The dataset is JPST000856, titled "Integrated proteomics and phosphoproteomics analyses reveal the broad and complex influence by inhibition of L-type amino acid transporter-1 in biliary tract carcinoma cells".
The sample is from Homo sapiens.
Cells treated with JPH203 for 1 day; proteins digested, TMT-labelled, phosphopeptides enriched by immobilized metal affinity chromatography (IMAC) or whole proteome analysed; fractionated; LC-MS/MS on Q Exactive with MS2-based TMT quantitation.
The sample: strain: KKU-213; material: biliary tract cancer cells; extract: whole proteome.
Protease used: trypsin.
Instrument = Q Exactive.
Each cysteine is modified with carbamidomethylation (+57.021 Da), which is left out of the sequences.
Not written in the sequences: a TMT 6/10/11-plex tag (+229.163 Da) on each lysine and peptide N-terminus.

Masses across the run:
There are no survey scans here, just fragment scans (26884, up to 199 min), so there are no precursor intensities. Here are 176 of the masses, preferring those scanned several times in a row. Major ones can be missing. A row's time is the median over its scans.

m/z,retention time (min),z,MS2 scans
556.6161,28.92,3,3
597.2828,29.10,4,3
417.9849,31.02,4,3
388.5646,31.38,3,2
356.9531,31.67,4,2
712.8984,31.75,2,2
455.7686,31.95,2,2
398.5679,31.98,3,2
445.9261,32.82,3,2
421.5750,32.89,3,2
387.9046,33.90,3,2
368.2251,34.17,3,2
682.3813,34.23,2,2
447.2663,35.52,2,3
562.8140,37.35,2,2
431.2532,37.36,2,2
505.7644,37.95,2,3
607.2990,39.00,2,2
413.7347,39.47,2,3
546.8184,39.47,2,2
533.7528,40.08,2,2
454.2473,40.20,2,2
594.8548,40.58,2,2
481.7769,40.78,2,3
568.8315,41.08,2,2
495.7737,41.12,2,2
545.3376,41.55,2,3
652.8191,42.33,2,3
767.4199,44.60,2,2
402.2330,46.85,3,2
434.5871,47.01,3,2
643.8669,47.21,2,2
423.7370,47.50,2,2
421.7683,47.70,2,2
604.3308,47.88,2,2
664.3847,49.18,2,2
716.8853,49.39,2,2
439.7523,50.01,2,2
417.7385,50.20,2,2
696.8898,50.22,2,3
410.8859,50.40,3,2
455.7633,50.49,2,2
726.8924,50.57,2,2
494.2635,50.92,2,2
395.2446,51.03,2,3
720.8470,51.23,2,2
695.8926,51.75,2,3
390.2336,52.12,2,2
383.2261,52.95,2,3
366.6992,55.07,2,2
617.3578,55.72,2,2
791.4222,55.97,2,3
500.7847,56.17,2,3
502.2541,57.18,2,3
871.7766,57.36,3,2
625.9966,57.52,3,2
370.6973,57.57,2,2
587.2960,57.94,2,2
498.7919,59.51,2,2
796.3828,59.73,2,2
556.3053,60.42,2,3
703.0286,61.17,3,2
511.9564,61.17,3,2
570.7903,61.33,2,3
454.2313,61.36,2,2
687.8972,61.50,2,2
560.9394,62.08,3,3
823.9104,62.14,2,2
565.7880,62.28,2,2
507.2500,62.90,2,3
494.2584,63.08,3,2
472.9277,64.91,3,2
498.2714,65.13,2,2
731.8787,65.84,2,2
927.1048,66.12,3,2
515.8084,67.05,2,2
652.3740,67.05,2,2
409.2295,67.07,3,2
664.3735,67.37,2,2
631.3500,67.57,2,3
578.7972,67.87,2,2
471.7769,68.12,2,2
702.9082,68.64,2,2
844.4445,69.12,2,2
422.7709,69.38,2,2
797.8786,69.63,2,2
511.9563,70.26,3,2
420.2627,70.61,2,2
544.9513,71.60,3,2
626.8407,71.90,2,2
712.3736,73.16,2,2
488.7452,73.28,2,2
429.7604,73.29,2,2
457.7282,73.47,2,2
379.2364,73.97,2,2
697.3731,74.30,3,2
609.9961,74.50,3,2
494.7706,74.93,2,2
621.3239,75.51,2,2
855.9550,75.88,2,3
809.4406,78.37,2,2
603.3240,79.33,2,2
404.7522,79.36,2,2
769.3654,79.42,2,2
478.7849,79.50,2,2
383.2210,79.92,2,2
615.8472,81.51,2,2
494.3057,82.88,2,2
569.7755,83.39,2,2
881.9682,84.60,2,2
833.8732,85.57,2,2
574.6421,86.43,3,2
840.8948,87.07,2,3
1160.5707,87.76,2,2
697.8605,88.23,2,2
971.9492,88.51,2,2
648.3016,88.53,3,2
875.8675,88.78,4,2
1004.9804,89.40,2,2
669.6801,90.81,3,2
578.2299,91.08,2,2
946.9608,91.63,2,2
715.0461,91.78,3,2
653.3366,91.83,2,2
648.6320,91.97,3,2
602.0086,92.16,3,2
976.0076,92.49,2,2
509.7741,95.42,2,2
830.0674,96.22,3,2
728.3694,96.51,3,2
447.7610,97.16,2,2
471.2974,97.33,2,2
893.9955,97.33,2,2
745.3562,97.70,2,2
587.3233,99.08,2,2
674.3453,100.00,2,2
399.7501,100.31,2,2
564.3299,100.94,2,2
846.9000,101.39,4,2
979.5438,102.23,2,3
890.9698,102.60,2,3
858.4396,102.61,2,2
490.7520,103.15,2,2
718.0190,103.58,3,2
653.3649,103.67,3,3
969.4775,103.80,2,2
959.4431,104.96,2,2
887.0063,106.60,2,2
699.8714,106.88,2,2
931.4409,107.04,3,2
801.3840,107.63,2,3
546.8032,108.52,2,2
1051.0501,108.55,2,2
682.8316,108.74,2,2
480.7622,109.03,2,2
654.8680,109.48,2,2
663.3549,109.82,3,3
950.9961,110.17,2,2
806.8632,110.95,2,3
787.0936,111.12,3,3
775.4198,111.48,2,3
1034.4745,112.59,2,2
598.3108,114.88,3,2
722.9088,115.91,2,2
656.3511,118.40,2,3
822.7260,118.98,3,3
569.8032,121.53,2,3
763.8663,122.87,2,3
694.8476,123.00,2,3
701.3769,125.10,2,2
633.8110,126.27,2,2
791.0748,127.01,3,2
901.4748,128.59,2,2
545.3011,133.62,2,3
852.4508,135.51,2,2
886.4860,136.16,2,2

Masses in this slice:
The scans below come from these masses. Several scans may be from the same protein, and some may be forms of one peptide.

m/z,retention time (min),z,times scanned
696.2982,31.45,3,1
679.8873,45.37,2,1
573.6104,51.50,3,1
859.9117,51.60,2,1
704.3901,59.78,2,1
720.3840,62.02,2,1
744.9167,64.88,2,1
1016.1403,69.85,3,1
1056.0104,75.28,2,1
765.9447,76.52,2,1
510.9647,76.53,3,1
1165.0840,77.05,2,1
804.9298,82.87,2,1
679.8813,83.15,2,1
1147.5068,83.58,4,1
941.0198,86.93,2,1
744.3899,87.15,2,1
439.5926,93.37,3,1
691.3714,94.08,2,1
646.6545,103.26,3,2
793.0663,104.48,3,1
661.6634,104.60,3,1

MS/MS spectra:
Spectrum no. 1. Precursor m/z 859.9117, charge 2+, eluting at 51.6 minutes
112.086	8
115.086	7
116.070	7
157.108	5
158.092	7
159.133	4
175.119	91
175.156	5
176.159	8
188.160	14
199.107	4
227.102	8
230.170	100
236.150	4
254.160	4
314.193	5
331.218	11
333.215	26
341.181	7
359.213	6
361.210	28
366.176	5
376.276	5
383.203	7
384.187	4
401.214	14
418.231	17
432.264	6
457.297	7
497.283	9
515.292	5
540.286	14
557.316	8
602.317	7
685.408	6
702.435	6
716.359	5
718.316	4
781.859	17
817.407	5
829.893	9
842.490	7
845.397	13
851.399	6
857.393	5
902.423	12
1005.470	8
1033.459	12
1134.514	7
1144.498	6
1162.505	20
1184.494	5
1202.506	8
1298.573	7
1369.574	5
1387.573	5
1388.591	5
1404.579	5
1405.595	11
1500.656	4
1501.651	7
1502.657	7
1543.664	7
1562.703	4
First choice: MGPSGGEGMEPERR
ID confidence: very strong
Assignments:
112.09 → imm(R-NH3)
157.11 → y1-H2O
158.09 → y1-NH3
175.12 → y1
199.11 → internal-EP-CO
227.10 → internal-EP
230.17 → tag ion
314.19 → y2-NH3
331.22 → y2
333.22 → a1
361.21 → b1
383.20 → internal-PER
418.23 → b2
540.29 → y4-NH3
557.32 → y4
602.32 → b4
716.36 → b6
817.41 → y6
845.40 → b7
851.40 → p-NH3²⁺
857.39 → y7-NH3
902.42 → b8
1005.47 → a9
1033.46 → b9
1134.51 → a10
1144.50 → b10-H2O
1162.51 → b10
1388.59 → b12

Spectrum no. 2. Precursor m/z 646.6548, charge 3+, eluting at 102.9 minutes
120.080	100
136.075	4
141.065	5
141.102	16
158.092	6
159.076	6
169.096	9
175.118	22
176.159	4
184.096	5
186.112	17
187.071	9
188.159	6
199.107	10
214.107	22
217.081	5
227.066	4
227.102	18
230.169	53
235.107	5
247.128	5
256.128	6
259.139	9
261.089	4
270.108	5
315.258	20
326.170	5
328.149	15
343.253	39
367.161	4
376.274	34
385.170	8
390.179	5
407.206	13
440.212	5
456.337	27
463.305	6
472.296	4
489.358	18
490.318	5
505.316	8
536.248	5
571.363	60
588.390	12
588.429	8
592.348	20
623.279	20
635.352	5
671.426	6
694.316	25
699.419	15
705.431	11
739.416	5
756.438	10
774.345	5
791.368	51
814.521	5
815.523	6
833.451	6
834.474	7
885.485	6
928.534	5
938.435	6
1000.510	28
First choice: ILDQGEDFPASEMTR
ID confidence: very strong
Assignments:
120.08 → imm(F)
141.07 → internal-AS-H2O
141.10 → internal-PA-CO
158.09 → y1-NH3
159.08 → internal-AS
169.10 → internal-PA
175.12 → y1
187.07 → internal-GE
217.08 → internal-SE
230.17 → tag ion
256.13 → internal-PAS
259.14 → y2-NH3
261.09 → internal-EM
315.26 → a1
343.25 → b1
385.17 → internal-PASE
390.18 → y3-NH3
407.21 → y3
456.34 → b2
536.25 → y4
571.36 → b3
623.28 → y5
671.43 → a4
694.32 → y6
699.42 → b4
739.42 → b5-NH3
756.44 → b5
774.35 → y7-NH3
791.37 → y7
885.49 → b6
938.44 → y8
1000.51 → b7

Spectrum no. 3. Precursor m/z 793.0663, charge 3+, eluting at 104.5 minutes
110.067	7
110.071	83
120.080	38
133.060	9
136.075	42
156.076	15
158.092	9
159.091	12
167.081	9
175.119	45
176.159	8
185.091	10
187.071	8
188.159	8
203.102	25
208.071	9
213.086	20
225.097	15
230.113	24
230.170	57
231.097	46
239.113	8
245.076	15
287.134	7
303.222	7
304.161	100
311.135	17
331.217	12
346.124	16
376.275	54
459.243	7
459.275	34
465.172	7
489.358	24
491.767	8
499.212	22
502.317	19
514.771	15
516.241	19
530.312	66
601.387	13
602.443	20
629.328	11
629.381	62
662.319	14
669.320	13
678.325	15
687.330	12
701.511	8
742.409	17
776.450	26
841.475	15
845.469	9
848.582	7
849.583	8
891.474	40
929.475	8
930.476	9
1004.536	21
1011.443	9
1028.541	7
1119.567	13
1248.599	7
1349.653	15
First choice: TQAVFN[Deamidated]HTEDYVLLPDER
ID confidence: very strong
Assignments:
110.07 → imm(H)
120.08 → imm(F)
136.08 → imm(Y)
158.09 → y1-NH3
175.12 → y1
185.09 → internal-PD-CO
203.10 → internal-TE-CO
213.09 → internal-PD
230.17 → tag ion
231.10 → internal-TE
239.11 → internal-HT
245.08 → internal-ED
287.13 → y2-NH3
303.22 → a1
304.16 → y2
331.22 → b1
346.12 → internal-TED
459.28 → b2
499.21 → y4-NH3
502.32 → a3
514.77 → b7²⁺
516.24 → y4
530.31 → b3
601.39 → a4
629.33 → y5
629.38 → b4
678.33 → b10-H2O²⁺
687.33 → b10²⁺
742.41 → y6
776.45 → b5
841.48 → y7
891.47 → b6
1004.54 → y8
1028.54 → b7
1119.57 → y9
1248.60 → y10
1349.65 → y11

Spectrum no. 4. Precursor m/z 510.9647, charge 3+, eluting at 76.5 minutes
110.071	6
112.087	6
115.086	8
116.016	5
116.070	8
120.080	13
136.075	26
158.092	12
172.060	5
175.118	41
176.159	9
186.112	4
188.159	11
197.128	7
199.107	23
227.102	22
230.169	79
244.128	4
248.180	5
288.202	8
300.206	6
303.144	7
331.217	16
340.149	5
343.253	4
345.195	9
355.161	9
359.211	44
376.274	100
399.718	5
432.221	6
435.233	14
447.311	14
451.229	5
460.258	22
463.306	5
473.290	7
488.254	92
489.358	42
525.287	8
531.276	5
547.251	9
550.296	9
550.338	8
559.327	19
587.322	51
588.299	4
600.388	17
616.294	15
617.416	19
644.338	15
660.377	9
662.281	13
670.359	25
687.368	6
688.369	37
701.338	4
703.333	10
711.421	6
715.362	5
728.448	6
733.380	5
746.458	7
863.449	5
First choice: EEVTPEQLK
ID confidence: very strong
Assignments:
199.11 → internal-TP
227.10 → internal-PE
230.17 → tag ion
331.22 → a1
355.16 → internal-PEQ
359.21 → b1
376.27 → y1
460.26 → a2
488.25 → b2
489.36 → y2
559.33 → a3
587.32 → b3
600.39 → y3-NH3
617.42 → y3
660.38 → a4
670.36 → b4-H2O
688.37 → b4
728.45 → y4-H2O
746.46 → y4

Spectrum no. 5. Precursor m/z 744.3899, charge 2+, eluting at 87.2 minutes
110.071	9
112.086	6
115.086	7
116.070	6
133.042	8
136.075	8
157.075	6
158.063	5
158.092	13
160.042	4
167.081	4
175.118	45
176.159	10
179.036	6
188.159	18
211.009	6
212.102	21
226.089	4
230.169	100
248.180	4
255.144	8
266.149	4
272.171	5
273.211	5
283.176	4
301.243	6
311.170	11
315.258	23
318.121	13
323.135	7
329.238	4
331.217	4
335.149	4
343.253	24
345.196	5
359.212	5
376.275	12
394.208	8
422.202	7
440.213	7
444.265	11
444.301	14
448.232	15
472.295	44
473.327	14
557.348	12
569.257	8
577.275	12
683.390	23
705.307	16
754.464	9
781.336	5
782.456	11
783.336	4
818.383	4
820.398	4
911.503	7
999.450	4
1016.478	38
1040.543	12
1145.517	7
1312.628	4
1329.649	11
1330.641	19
First choice: LEPNVEELCR
ID confidence: very strong
Assignments:
112.09 → imm(R-NH3)
133.04 → imm(C(cam))
158.09 → y1-NH3
175.12 → y1
212.10 → internal-PN
230.17 → tag ion
311.17 → internal-PNV
315.26 → a1
318.12 → y2-NH3
335.15 → y2
343.25 → b1
440.21 → internal-EPNV
444.30 → a2
448.23 → y3
472.30 → b2
569.26 → internal-PNVEE
577.28 → y4
683.39 → b4
754.46 → a5
782.46 → b5
911.50 → b6
999.45 → y8-NH3
1016.48 → y8
1040.54 → b7
1145.52 → y9

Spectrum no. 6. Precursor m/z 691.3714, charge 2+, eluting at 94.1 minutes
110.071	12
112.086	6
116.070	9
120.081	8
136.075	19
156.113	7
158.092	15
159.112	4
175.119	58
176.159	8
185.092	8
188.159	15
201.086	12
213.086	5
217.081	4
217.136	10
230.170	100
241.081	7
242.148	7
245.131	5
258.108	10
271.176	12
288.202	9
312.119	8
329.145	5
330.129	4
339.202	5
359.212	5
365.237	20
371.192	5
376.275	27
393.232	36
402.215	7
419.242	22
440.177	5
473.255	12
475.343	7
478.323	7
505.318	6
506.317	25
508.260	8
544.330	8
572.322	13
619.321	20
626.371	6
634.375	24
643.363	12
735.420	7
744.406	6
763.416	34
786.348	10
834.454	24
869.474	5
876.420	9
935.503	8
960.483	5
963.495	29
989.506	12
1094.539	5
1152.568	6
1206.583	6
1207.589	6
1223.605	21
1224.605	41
First choice: YIQEAEMLR
ID confidence: very strong
Assignments:
112.09 → imm(R-NH3)
136.08 → imm(Y)
158.09 → y1-NH3
175.12 → y1
201.09 → internal-EA
217.14 → internal-ML-CO
230.17 → tag ion
242.15 → internal-IQ
245.13 → internal-ML
258.11 → internal-QE
271.18 → y2-NH3
288.20 → y2
312.12 → internal-EAE-H2O
329.15 → internal-QEA
330.13 → internal-EAE
365.24 → a1
371.19 → internal-IQE
393.23 → b1
402.22 → y3-NH3
419.24 → y3
478.32 → a2
506.32 → b2
619.32 → y5
634.38 → b3
735.42 → a4
763.42 → b4
834.45 → b5
876.42 → y7
935.50 → a6
963.50 → b6
989.51 → y8
1094.54 → b7

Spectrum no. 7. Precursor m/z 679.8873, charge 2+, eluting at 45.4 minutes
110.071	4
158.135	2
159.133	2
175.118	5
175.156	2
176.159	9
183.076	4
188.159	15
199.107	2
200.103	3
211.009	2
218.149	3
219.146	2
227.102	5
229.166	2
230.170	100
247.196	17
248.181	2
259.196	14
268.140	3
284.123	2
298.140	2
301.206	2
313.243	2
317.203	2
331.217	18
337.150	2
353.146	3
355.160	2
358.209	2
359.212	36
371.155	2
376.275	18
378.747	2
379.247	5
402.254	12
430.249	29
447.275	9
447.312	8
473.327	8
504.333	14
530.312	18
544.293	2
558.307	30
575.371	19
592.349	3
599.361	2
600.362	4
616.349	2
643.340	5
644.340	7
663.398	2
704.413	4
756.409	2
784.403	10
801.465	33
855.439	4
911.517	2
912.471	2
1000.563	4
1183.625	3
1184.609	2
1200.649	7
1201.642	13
First choice: EAQPEAGAK
ID confidence: very strong
Assignments:
199.11 → internal-PE-CO
200.10 → internal-AQ
227.10 → internal-PE
230.17 → tag ion
298.14 → internal-PEA
331.22 → a1
337.15 → internal-QPE-H2O
355.16 → internal-QPE
359.21 → b1
376.28 → y1
402.25 → a2
430.25 → b2
447.31 → y2
504.33 → y3
530.31 → a3
558.31 → b3
575.37 → y4
704.41 → y5
756.41 → a5
784.40 → b5
801.47 → y6
855.44 → b6
911.52 → y7-H2O
1000.56 → y8

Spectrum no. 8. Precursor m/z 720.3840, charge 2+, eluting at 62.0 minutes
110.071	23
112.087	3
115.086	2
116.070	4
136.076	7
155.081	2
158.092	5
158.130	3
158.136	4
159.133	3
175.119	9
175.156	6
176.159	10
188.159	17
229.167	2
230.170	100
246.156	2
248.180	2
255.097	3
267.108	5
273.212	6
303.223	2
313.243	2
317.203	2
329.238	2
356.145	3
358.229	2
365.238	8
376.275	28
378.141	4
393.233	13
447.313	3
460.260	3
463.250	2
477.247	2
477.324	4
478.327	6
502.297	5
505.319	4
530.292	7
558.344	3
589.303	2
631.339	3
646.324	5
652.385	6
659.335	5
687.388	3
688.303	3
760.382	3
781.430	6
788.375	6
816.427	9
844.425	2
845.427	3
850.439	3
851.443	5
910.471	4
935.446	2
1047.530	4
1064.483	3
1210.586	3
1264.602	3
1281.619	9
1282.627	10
First choice: YHEEFEK
ID confidence: very strong
Assignments:
110.07 → imm(H)
136.08 → imm(Y)
230.17 → tag ion
365.24 → a1
376.28 → y1
393.23 → b1
502.30 → a2
505.32 → y2
530.29 → b2
631.34 → a3
652.39 → y3
659.34 → b3
760.38 → a4
781.43 → y4
788.38 → b4
910.47 → y5
935.45 → b5
1047.53 → y6
1064.48 → b6

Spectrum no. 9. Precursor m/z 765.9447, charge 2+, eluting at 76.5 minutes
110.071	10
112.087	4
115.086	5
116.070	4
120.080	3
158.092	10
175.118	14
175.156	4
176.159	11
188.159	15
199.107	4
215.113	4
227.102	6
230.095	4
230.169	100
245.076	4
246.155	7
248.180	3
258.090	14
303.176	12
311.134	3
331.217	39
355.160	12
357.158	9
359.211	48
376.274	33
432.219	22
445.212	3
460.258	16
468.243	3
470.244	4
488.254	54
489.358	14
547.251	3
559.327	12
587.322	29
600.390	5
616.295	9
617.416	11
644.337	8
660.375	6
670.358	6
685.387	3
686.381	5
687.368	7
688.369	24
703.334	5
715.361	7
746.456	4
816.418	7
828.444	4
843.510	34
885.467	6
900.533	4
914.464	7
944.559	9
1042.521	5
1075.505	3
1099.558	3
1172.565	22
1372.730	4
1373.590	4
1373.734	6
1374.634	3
Same neutral mass as scan 4, in a different charge state and at about the same time. Recurring here: that scan's b1, b2, b3, b4, y1, y2, y3 and y4.
First choice: EEVTPEQLK
ID confidence: very strong
Assignments:
199.11 → internal-TP
227.10 → internal-PE
230.17 → tag ion
331.22 → a1
355.16 → internal-PEQ
359.21 → b1
376.27 → y1
460.26 → a2
468.24 → internal-PEQL
470.24 → b2-H2O
488.25 → b2
489.36 → y2
559.33 → a3
587.32 → b3
600.39 → y3-NH3
617.42 → y3
660.38 → a4
670.36 → b4-H2O
688.37 → b4
746.46 → y4
843.51 → y5
914.46 → b6
944.56 → y6
1042.52 → b7

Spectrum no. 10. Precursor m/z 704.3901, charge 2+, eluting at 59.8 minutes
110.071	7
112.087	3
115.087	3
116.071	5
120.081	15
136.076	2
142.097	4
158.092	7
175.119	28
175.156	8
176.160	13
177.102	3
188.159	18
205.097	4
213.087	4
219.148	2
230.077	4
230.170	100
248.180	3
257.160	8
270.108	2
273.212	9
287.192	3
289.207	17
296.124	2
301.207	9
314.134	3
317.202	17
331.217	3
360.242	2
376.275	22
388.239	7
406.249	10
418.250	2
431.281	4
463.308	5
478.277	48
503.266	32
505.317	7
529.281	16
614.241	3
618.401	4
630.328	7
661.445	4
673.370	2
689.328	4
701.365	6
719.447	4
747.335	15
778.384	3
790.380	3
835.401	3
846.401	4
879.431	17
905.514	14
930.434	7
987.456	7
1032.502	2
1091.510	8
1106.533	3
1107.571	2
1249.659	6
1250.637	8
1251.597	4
First choice: GSEEDVVSK
ID confidence: very strong
Assignments:
230.17 → tag ion
287.19 → b1
376.28 → y1
463.31 → y2
503.27 → b3
661.45 → y4
747.34 → b5
846.40 → b6
905.51 → y6
1032.50 → b8

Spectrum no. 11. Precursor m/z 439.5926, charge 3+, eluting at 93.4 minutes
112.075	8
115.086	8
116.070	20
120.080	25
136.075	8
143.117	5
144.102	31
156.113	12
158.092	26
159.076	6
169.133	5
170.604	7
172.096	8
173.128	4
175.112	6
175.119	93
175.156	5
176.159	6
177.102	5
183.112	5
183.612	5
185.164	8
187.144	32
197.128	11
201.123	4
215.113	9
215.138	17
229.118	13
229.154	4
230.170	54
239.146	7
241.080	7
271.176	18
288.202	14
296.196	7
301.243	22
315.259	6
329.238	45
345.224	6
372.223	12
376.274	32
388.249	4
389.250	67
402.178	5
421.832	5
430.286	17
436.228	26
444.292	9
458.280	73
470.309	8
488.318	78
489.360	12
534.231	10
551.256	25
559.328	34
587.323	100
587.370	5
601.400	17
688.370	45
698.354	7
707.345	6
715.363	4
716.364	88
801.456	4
First choice: VEEEIVTLR
ID confidence: very strong
Assignments:
158.09 → y1-NH3
173.13 → internal-VT-CO
175.12 → y1
183.11 → internal-VT-H2O
187.14 → internal-TL-CO
197.13 → internal-TL-H2O
201.12 → internal-VT
215.14 → internal-TL
230.17 → tag ion
271.18 → y2-NH3
288.20 → y2
301.24 → a1
329.24 → b1
372.22 → y3-NH3
389.25 → y3
430.29 → a2
458.28 → b2
470.31 → y4-H2O
488.32 → y4
559.33 → a3
587.32 → b3
601.40 → y5
688.37 → a4
698.35 → b4-H2O
716.36 → b4

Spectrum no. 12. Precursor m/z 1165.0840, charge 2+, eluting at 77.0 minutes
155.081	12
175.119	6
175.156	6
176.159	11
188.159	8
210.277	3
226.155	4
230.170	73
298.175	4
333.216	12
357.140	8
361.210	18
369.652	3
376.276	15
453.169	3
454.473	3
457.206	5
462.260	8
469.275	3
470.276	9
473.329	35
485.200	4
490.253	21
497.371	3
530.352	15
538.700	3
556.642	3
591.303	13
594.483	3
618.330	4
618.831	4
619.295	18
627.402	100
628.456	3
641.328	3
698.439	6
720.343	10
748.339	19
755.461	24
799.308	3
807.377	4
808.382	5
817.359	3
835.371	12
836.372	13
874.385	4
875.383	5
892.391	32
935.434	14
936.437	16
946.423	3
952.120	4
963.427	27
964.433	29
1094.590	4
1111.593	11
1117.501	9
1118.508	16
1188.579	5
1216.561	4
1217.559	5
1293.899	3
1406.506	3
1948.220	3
First choice: no peptide assigned

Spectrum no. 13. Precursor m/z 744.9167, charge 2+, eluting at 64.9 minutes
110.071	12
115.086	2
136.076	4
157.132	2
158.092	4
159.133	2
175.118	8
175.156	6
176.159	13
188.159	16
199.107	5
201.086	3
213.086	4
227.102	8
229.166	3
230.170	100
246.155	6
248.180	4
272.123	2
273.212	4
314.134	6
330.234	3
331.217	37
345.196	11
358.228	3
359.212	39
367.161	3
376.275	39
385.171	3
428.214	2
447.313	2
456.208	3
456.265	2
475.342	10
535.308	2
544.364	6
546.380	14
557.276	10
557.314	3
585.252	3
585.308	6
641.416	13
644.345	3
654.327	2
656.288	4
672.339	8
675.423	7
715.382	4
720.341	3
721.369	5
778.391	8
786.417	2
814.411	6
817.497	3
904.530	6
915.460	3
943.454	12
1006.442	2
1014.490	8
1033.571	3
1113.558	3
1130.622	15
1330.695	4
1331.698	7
First choice: EPESAAEAVK
ID confidence: very strong
Assignments:
199.11 → internal-PE-CO
201.09 → internal-AE
227.10 → internal-PE
230.17 → tag ion
272.12 → internal-AAE
314.13 → internal-PES
331.22 → a1
359.21 → b1
376.28 → y1
385.17 → internal-PESA
456.21 → internal-PESAA
456.27 → b2
475.34 → y2
546.38 → y3
557.31 → a3
585.25 → internal-PESAAE
585.31 → b3
644.35 → a4
654.33 → b4-H2O
672.34 → b4
675.42 → y4
786.42 → a6
814.41 → b6
817.50 → y6
904.53 → y7
915.46 → a7
943.45 → b7
1014.49 → b8
1033.57 → y8
1113.56 → b9
1130.62 → y9

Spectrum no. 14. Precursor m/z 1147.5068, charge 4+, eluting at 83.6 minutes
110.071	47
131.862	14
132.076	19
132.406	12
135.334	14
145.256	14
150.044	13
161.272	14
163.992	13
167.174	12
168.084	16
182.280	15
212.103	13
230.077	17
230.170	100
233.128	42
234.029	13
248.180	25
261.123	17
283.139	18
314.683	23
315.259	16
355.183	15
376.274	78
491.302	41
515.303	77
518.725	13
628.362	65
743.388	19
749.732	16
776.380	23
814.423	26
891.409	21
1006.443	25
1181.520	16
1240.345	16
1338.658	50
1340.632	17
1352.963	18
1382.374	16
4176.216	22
First choice: IGDTCDN[Deamidated]NQDIDEDGHQNNLDNCPYVPNANQADHDK with an M+2 precursor
ID confidence: moderate
Could also be: IGDTCDNNQDIDEDGHQNNLDNCPYVPNANQADHDK with an M+3 precursor (very weak)
The extra dalton could be deamidation or an isotope peak.
Assignments under the best match:
110.07 → imm(H)
212.10 → internal-PN
230.08 → internal-N[Deamidated]N
230.17 → tag ion
233.13 → internal-PY-CO
261.12 → internal-PY
283.14 → internal-PNA
314.68 → y3²⁺
315.26 → a1
376.27 → y1
491.30 → y2
515.30 → b3
628.36 → y3
743.39 → y4
776.38 → b5
814.42 → y5
891.41 → b6
1006.44 → b7
1338.66 → y10

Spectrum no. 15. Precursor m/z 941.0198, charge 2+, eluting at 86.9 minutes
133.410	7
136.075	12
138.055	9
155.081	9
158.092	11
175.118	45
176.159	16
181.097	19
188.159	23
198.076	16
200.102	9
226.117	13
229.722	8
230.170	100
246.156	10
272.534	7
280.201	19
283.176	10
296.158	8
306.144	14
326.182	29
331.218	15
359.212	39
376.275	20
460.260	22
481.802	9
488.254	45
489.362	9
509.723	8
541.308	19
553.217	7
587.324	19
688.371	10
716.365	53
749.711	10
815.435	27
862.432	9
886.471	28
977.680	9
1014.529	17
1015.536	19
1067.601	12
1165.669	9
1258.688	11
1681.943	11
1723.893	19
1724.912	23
First choice: EEVEVAQVQVPTPAR
ID confidence: very strong
Assignments:
158.09 → y1-NH3
175.12 → y1
200.10 → internal-AQ
230.17 → tag ion
246.16 → y2
296.16 → internal-PTP
326.18 → y3-NH3
331.22 → a1
359.21 → b1
460.26 → a2
488.25 → b2
541.31 → y5
587.32 → b3
688.37 → a4
716.37 → b4
815.44 → b5
886.47 → b6
1014.53 → b7
1015.54 → b7 13C
1165.67 → y11

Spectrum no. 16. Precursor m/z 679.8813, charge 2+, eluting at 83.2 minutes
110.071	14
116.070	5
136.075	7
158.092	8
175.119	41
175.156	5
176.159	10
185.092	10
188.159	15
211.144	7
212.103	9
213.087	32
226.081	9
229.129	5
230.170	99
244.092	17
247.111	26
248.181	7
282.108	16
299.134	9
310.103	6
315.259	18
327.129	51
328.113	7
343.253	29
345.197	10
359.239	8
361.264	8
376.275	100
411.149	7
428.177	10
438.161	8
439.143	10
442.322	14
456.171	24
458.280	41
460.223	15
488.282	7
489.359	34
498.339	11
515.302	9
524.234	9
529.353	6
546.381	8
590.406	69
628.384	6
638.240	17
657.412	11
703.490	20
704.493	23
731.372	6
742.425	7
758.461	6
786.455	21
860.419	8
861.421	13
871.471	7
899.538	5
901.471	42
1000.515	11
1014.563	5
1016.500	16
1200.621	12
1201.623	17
First choice: LN[Deamidated]GLNEEIAR
ID confidence: strong
Assignments:
158.09 → y1-NH3
175.12 → y1
229.13 → y2-NH3
230.17 → tag ion
315.26 → a1
343.25 → b1
359.24 → y3
458.28 → b2
488.28 → y4
515.30 → b3
628.38 → b4
731.37 → y6
742.43 → b5
871.47 → b6
901.47 → y8
1000.52 → b7
1016.50 → y9

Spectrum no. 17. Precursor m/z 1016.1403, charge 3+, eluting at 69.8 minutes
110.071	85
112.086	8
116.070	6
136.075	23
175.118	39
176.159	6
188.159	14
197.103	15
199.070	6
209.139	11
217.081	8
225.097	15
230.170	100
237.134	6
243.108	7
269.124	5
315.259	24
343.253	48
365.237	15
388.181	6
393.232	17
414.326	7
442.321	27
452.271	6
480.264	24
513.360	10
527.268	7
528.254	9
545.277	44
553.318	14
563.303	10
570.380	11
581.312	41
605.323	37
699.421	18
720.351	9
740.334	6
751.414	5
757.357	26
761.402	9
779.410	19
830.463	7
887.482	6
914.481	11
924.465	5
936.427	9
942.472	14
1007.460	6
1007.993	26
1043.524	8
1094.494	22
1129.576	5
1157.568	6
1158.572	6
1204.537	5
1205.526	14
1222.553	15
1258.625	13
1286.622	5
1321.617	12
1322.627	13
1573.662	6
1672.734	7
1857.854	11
First choice: YSTPTYTGGQSESHVQSASEDTVTER
ID confidence: very strong
Assignments:
110.07 → imm(H)
112.09 → imm(R-NH3)
136.08 → imm(Y)
175.12 → y1
197.10 → internal-SH-CO
199.07 → internal-SE-H2O
209.14 → internal-HV-CO
217.08 → internal-SE
225.10 → internal-SH
230.17 → tag ion
237.13 → internal-HV
243.11 → internal-GGQ
365.24 → a1
388.18 → y3-NH3
393.23 → b1
452.27 → a2
480.26 → b2
553.32 → a3
563.30 → b3-H2O
581.31 → b3
605.32 → y5
720.35 → y6
751.41 → a5
761.40 → b5-H2O
779.41 → b5
914.48 → a6
924.47 → b6-H2O
936.43 → y8
942.47 → b6
1007.46 → y9
1043.52 → b7
1094.49 → y10
1129.58 → a9
1157.57 → b9
1158.57 → b9 13C
1204.54 → y11-H2O
1205.53 → y11-NH3
1222.55 → y11
1321.62 → y12
1322.63 → y12 13C

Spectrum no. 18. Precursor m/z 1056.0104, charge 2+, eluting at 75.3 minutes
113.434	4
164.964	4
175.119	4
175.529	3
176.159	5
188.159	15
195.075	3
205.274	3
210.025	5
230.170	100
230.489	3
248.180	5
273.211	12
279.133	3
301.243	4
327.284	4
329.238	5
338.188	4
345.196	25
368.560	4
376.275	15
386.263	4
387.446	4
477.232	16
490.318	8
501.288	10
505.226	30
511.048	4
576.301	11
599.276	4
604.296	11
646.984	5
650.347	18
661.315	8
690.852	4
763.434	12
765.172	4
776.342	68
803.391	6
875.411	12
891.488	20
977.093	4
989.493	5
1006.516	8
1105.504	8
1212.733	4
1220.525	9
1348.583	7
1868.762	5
First choice: DCVGDVTEN[Deamidated]QICNK
ID confidence: very strong
Assignments:
230.17 → tag ion
345.20 → b1
376.28 → y1
477.23 → a2
490.32 → y2
505.23 → b2
576.30 → a3
604.30 → b3
650.35 → y3
661.32 → b4
763.43 → y4
776.34 → b5
875.41 → b6
891.49 → y5
989.49 → y6-NH3
1006.52 → y6
1105.50 → b8
1220.53 → b9
1348.58 → b10

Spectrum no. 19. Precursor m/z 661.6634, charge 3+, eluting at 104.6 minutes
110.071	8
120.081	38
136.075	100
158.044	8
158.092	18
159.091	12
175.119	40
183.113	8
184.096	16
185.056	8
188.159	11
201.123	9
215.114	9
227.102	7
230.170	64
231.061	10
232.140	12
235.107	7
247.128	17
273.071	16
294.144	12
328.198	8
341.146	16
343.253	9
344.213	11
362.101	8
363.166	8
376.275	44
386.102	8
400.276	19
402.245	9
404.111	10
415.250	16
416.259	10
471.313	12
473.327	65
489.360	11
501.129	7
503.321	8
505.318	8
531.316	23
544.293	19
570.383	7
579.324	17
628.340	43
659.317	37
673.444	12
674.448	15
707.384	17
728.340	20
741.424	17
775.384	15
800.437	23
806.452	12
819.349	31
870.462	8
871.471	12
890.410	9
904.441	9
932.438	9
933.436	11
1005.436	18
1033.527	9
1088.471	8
First choice: LGMEN[Deamidated]DDTAVQYAIGR
ID confidence: very strong
Assignments:
136.08 → imm(Y)
158.09 → y1-NH3
175.12 → y1
215.11 → y2-NH3
230.17 → tag ion
232.14 → y2
328.20 → y3-NH3
343.25 → b1
363.17 → internal-QYA
400.28 → b2
416.26 → y4
503.32 → a3
531.32 → b3
579.32 → y5
707.38 → y6
775.38 → b5
806.45 → y7
890.41 → b6
1005.44 → b7
1088.47 → b8-H2O

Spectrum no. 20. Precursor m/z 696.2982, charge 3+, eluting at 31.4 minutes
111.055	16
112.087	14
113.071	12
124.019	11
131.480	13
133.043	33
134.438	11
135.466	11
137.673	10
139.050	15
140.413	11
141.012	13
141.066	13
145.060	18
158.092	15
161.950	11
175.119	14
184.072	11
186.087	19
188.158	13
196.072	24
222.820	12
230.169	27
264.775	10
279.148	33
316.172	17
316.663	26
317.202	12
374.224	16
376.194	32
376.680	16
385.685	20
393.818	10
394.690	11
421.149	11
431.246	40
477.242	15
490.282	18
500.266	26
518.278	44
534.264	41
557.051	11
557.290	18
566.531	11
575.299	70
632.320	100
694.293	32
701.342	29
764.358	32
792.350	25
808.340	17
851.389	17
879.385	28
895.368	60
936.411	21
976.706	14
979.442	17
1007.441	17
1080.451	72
First choice: SGGSGGCSGAGGASNCGTGSGR
ID confidence: very strong
Assignments:
112.09 → imm(R-NH3)
133.04 → imm(C(cam))
145.06 → internal-GS
158.09 → y1-NH3
175.12 → y1
186.09 → internal-GAG
230.17 → tag ion
317.20 → b1
374.22 → b2
376.19 → y4
431.25 → b3
477.24 → y5
490.28 → a4
500.27 → b4-H2O
518.28 → b4
534.26 → y6
557.29 → b5-H2O
575.30 → b5
632.32 → b6
694.29 → y7
764.36 → a7
792.35 → b7
808.34 → y8
851.39 → a8
879.39 → b8
895.37 → y9
936.41 → b9
979.44 → a10
1007.44 → b10
1080.45 → y12

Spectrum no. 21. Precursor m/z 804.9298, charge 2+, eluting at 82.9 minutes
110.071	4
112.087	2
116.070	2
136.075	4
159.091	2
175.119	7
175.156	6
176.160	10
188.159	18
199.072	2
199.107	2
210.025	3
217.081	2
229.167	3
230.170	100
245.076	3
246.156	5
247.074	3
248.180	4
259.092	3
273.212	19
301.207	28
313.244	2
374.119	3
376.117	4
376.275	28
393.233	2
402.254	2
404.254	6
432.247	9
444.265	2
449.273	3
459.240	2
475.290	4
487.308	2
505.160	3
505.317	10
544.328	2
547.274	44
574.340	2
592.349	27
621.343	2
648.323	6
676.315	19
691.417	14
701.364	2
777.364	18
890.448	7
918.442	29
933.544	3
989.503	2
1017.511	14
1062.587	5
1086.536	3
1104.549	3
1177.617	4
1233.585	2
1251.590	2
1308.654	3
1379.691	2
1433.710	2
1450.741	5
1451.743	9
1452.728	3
First choice: AMDEEIVSEK
ID confidence: very strong
Assignments:
199.07 → internal-SE-H2O
217.08 → internal-SE
230.17 → tag ion
245.08 → internal-DE
247.07 → internal-MD
259.09 → internal-EE
273.21 → a1
301.21 → b1
374.12 → internal-DEE
376.12 → internal-MDE
376.28 → y1
404.25 → a2
432.25 → b2
487.31 → y2-H2O
505.16 → internal-MDEE
505.32 → y2
547.27 → b3
574.34 → y3-H2O
592.35 → y3
648.32 → a4
676.32 → b4
691.42 → y4
890.45 → a6
918.44 → b6
933.54 → y6
1017.51 → b7
1062.59 → y7
1086.54 → b8-H2O
1104.55 → b8
1177.62 → y8
1233.59 → b9
1308.65 → y9

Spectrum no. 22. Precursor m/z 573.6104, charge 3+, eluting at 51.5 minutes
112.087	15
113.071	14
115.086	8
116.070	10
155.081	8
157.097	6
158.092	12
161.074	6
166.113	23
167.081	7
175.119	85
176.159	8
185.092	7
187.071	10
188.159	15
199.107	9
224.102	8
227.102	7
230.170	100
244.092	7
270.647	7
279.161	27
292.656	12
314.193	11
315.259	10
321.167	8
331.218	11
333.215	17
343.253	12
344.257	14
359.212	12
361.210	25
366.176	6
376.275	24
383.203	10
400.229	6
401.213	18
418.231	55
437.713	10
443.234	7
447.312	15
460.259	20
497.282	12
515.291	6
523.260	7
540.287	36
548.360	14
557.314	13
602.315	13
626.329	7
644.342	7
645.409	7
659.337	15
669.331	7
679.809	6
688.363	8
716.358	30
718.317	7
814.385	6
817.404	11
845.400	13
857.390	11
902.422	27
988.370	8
Same neutral mass as scan 1, in a different charge state and at about the same time. Shared peaks include scan 1's b4, b6, b7, b8, y1, y2, y4 and y6.
First choice: MGPSGGEGMEPERR
ID confidence: very strong
Assignments:
112.09 → imm(R-NH3)
155.08 → internal-GP
157.10 → internal-PS-CO
158.09 → y1-NH3
166.11 → y2²⁺
167.08 → internal-PS-H2O
175.12 → y1
185.09 → internal-PS
187.07 → internal-GE
199.11 → internal-EP-CO
227.10 → internal-EP
230.17 → tag ion
244.09 → internal-GGE
270.65 → y4-NH3²⁺
279.16 → y4²⁺
314.19 → y2-NH3
331.22 → y2
333.22 → a1
361.21 → b1
383.20 → internal-PER
418.23 → b2
437.71 → y7²⁺
443.23 → y3-NH3
460.26 → y3
540.29 → y4-NH3
557.31 → y4
602.32 → b4
659.34 → b5
669.33 → y5-NH3
679.81 → y13²⁺
688.36 → a6
716.36 → b6
817.40 → y6
845.40 → b7
857.39 → y7-NH3
902.42 → b8

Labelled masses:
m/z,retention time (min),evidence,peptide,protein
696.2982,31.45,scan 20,SGGSGGCSGAGGASNCGTGSGR,SPCS2
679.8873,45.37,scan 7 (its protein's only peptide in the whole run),EAQPEAGAK,LENG9 (rests on one peptide)
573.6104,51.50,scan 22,MGPSGGEGMEPERR,LASP1
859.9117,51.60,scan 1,MGPSGGEGMEPERR,LASP1
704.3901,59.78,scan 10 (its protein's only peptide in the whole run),GSEEDVVSK,OBI1 (rests on one peptide)
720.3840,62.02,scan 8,YHEEFEK,LASP1
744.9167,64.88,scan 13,EPESAAEAVK,CLPX
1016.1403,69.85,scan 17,YSTPTYTGGQSESHVQSASEDTVTER,TRMT1L
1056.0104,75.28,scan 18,DCVGDVTEN[Deamidated]QICNK,THBS1
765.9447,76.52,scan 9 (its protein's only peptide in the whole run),EEVTPEQLK,UTP11 (rests on one peptide)
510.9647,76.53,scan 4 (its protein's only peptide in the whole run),EEVTPEQLK,UTP11 (rests on one peptide)
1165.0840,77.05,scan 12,unknown,-
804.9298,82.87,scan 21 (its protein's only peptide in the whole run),AMDEEIVSEK,SLC9A6 (rests on one peptide)
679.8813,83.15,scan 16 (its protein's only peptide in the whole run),LN[Deamidated]GLNEEIAR,NDC80 (rests on one peptide)
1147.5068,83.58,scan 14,IGDTCDN[Deamidated]NQDIDEDGHQNNLDNCPYVPNANQADHDK with an M+2 precursor (uncertain),"THBS1, if the peptide is right"
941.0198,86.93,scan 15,EEVEVAQVQVPTPAR,TRMT1L
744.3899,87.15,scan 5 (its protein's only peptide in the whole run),LEPNVEELCR,CHTF18 (rests on one peptide)
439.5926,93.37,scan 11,VEEEIVTLR,TPD52L2
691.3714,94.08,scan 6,YIQEAEMLR,CSTF1
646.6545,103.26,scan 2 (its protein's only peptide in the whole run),ILDQGEDFPASEMTR,ERP29 (rests on one peptide)
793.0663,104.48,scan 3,TQAVFN[Deamidated]HTEDYVLLPDER,CSTF1
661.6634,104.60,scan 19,LGMEN[Deamidated]DDTAVQYAIGR,CSTF1

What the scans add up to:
- Scans 1, 8 and 22: 2 peptides of LIM and SH3 domain protein 1 (LASP1, Q14847). These scans cover residues 122-128 and 131-144 of its 261 residues.
- Scans 3, 6 and 19: 3 peptides of Cleavage stimulation factor subunit 1 (CSTF1, Q05048). These scans cover residues 56-71, 213-221 and 357-374 of its 431 residues.
- Scans 15 and 17: 2 peptides of tRNA (guanine(27)-N(2))-dimethyltransferase (TRMT1L, Q7Z2T5). These scans cover residues 15-29 and 691-716 of its 733 residues.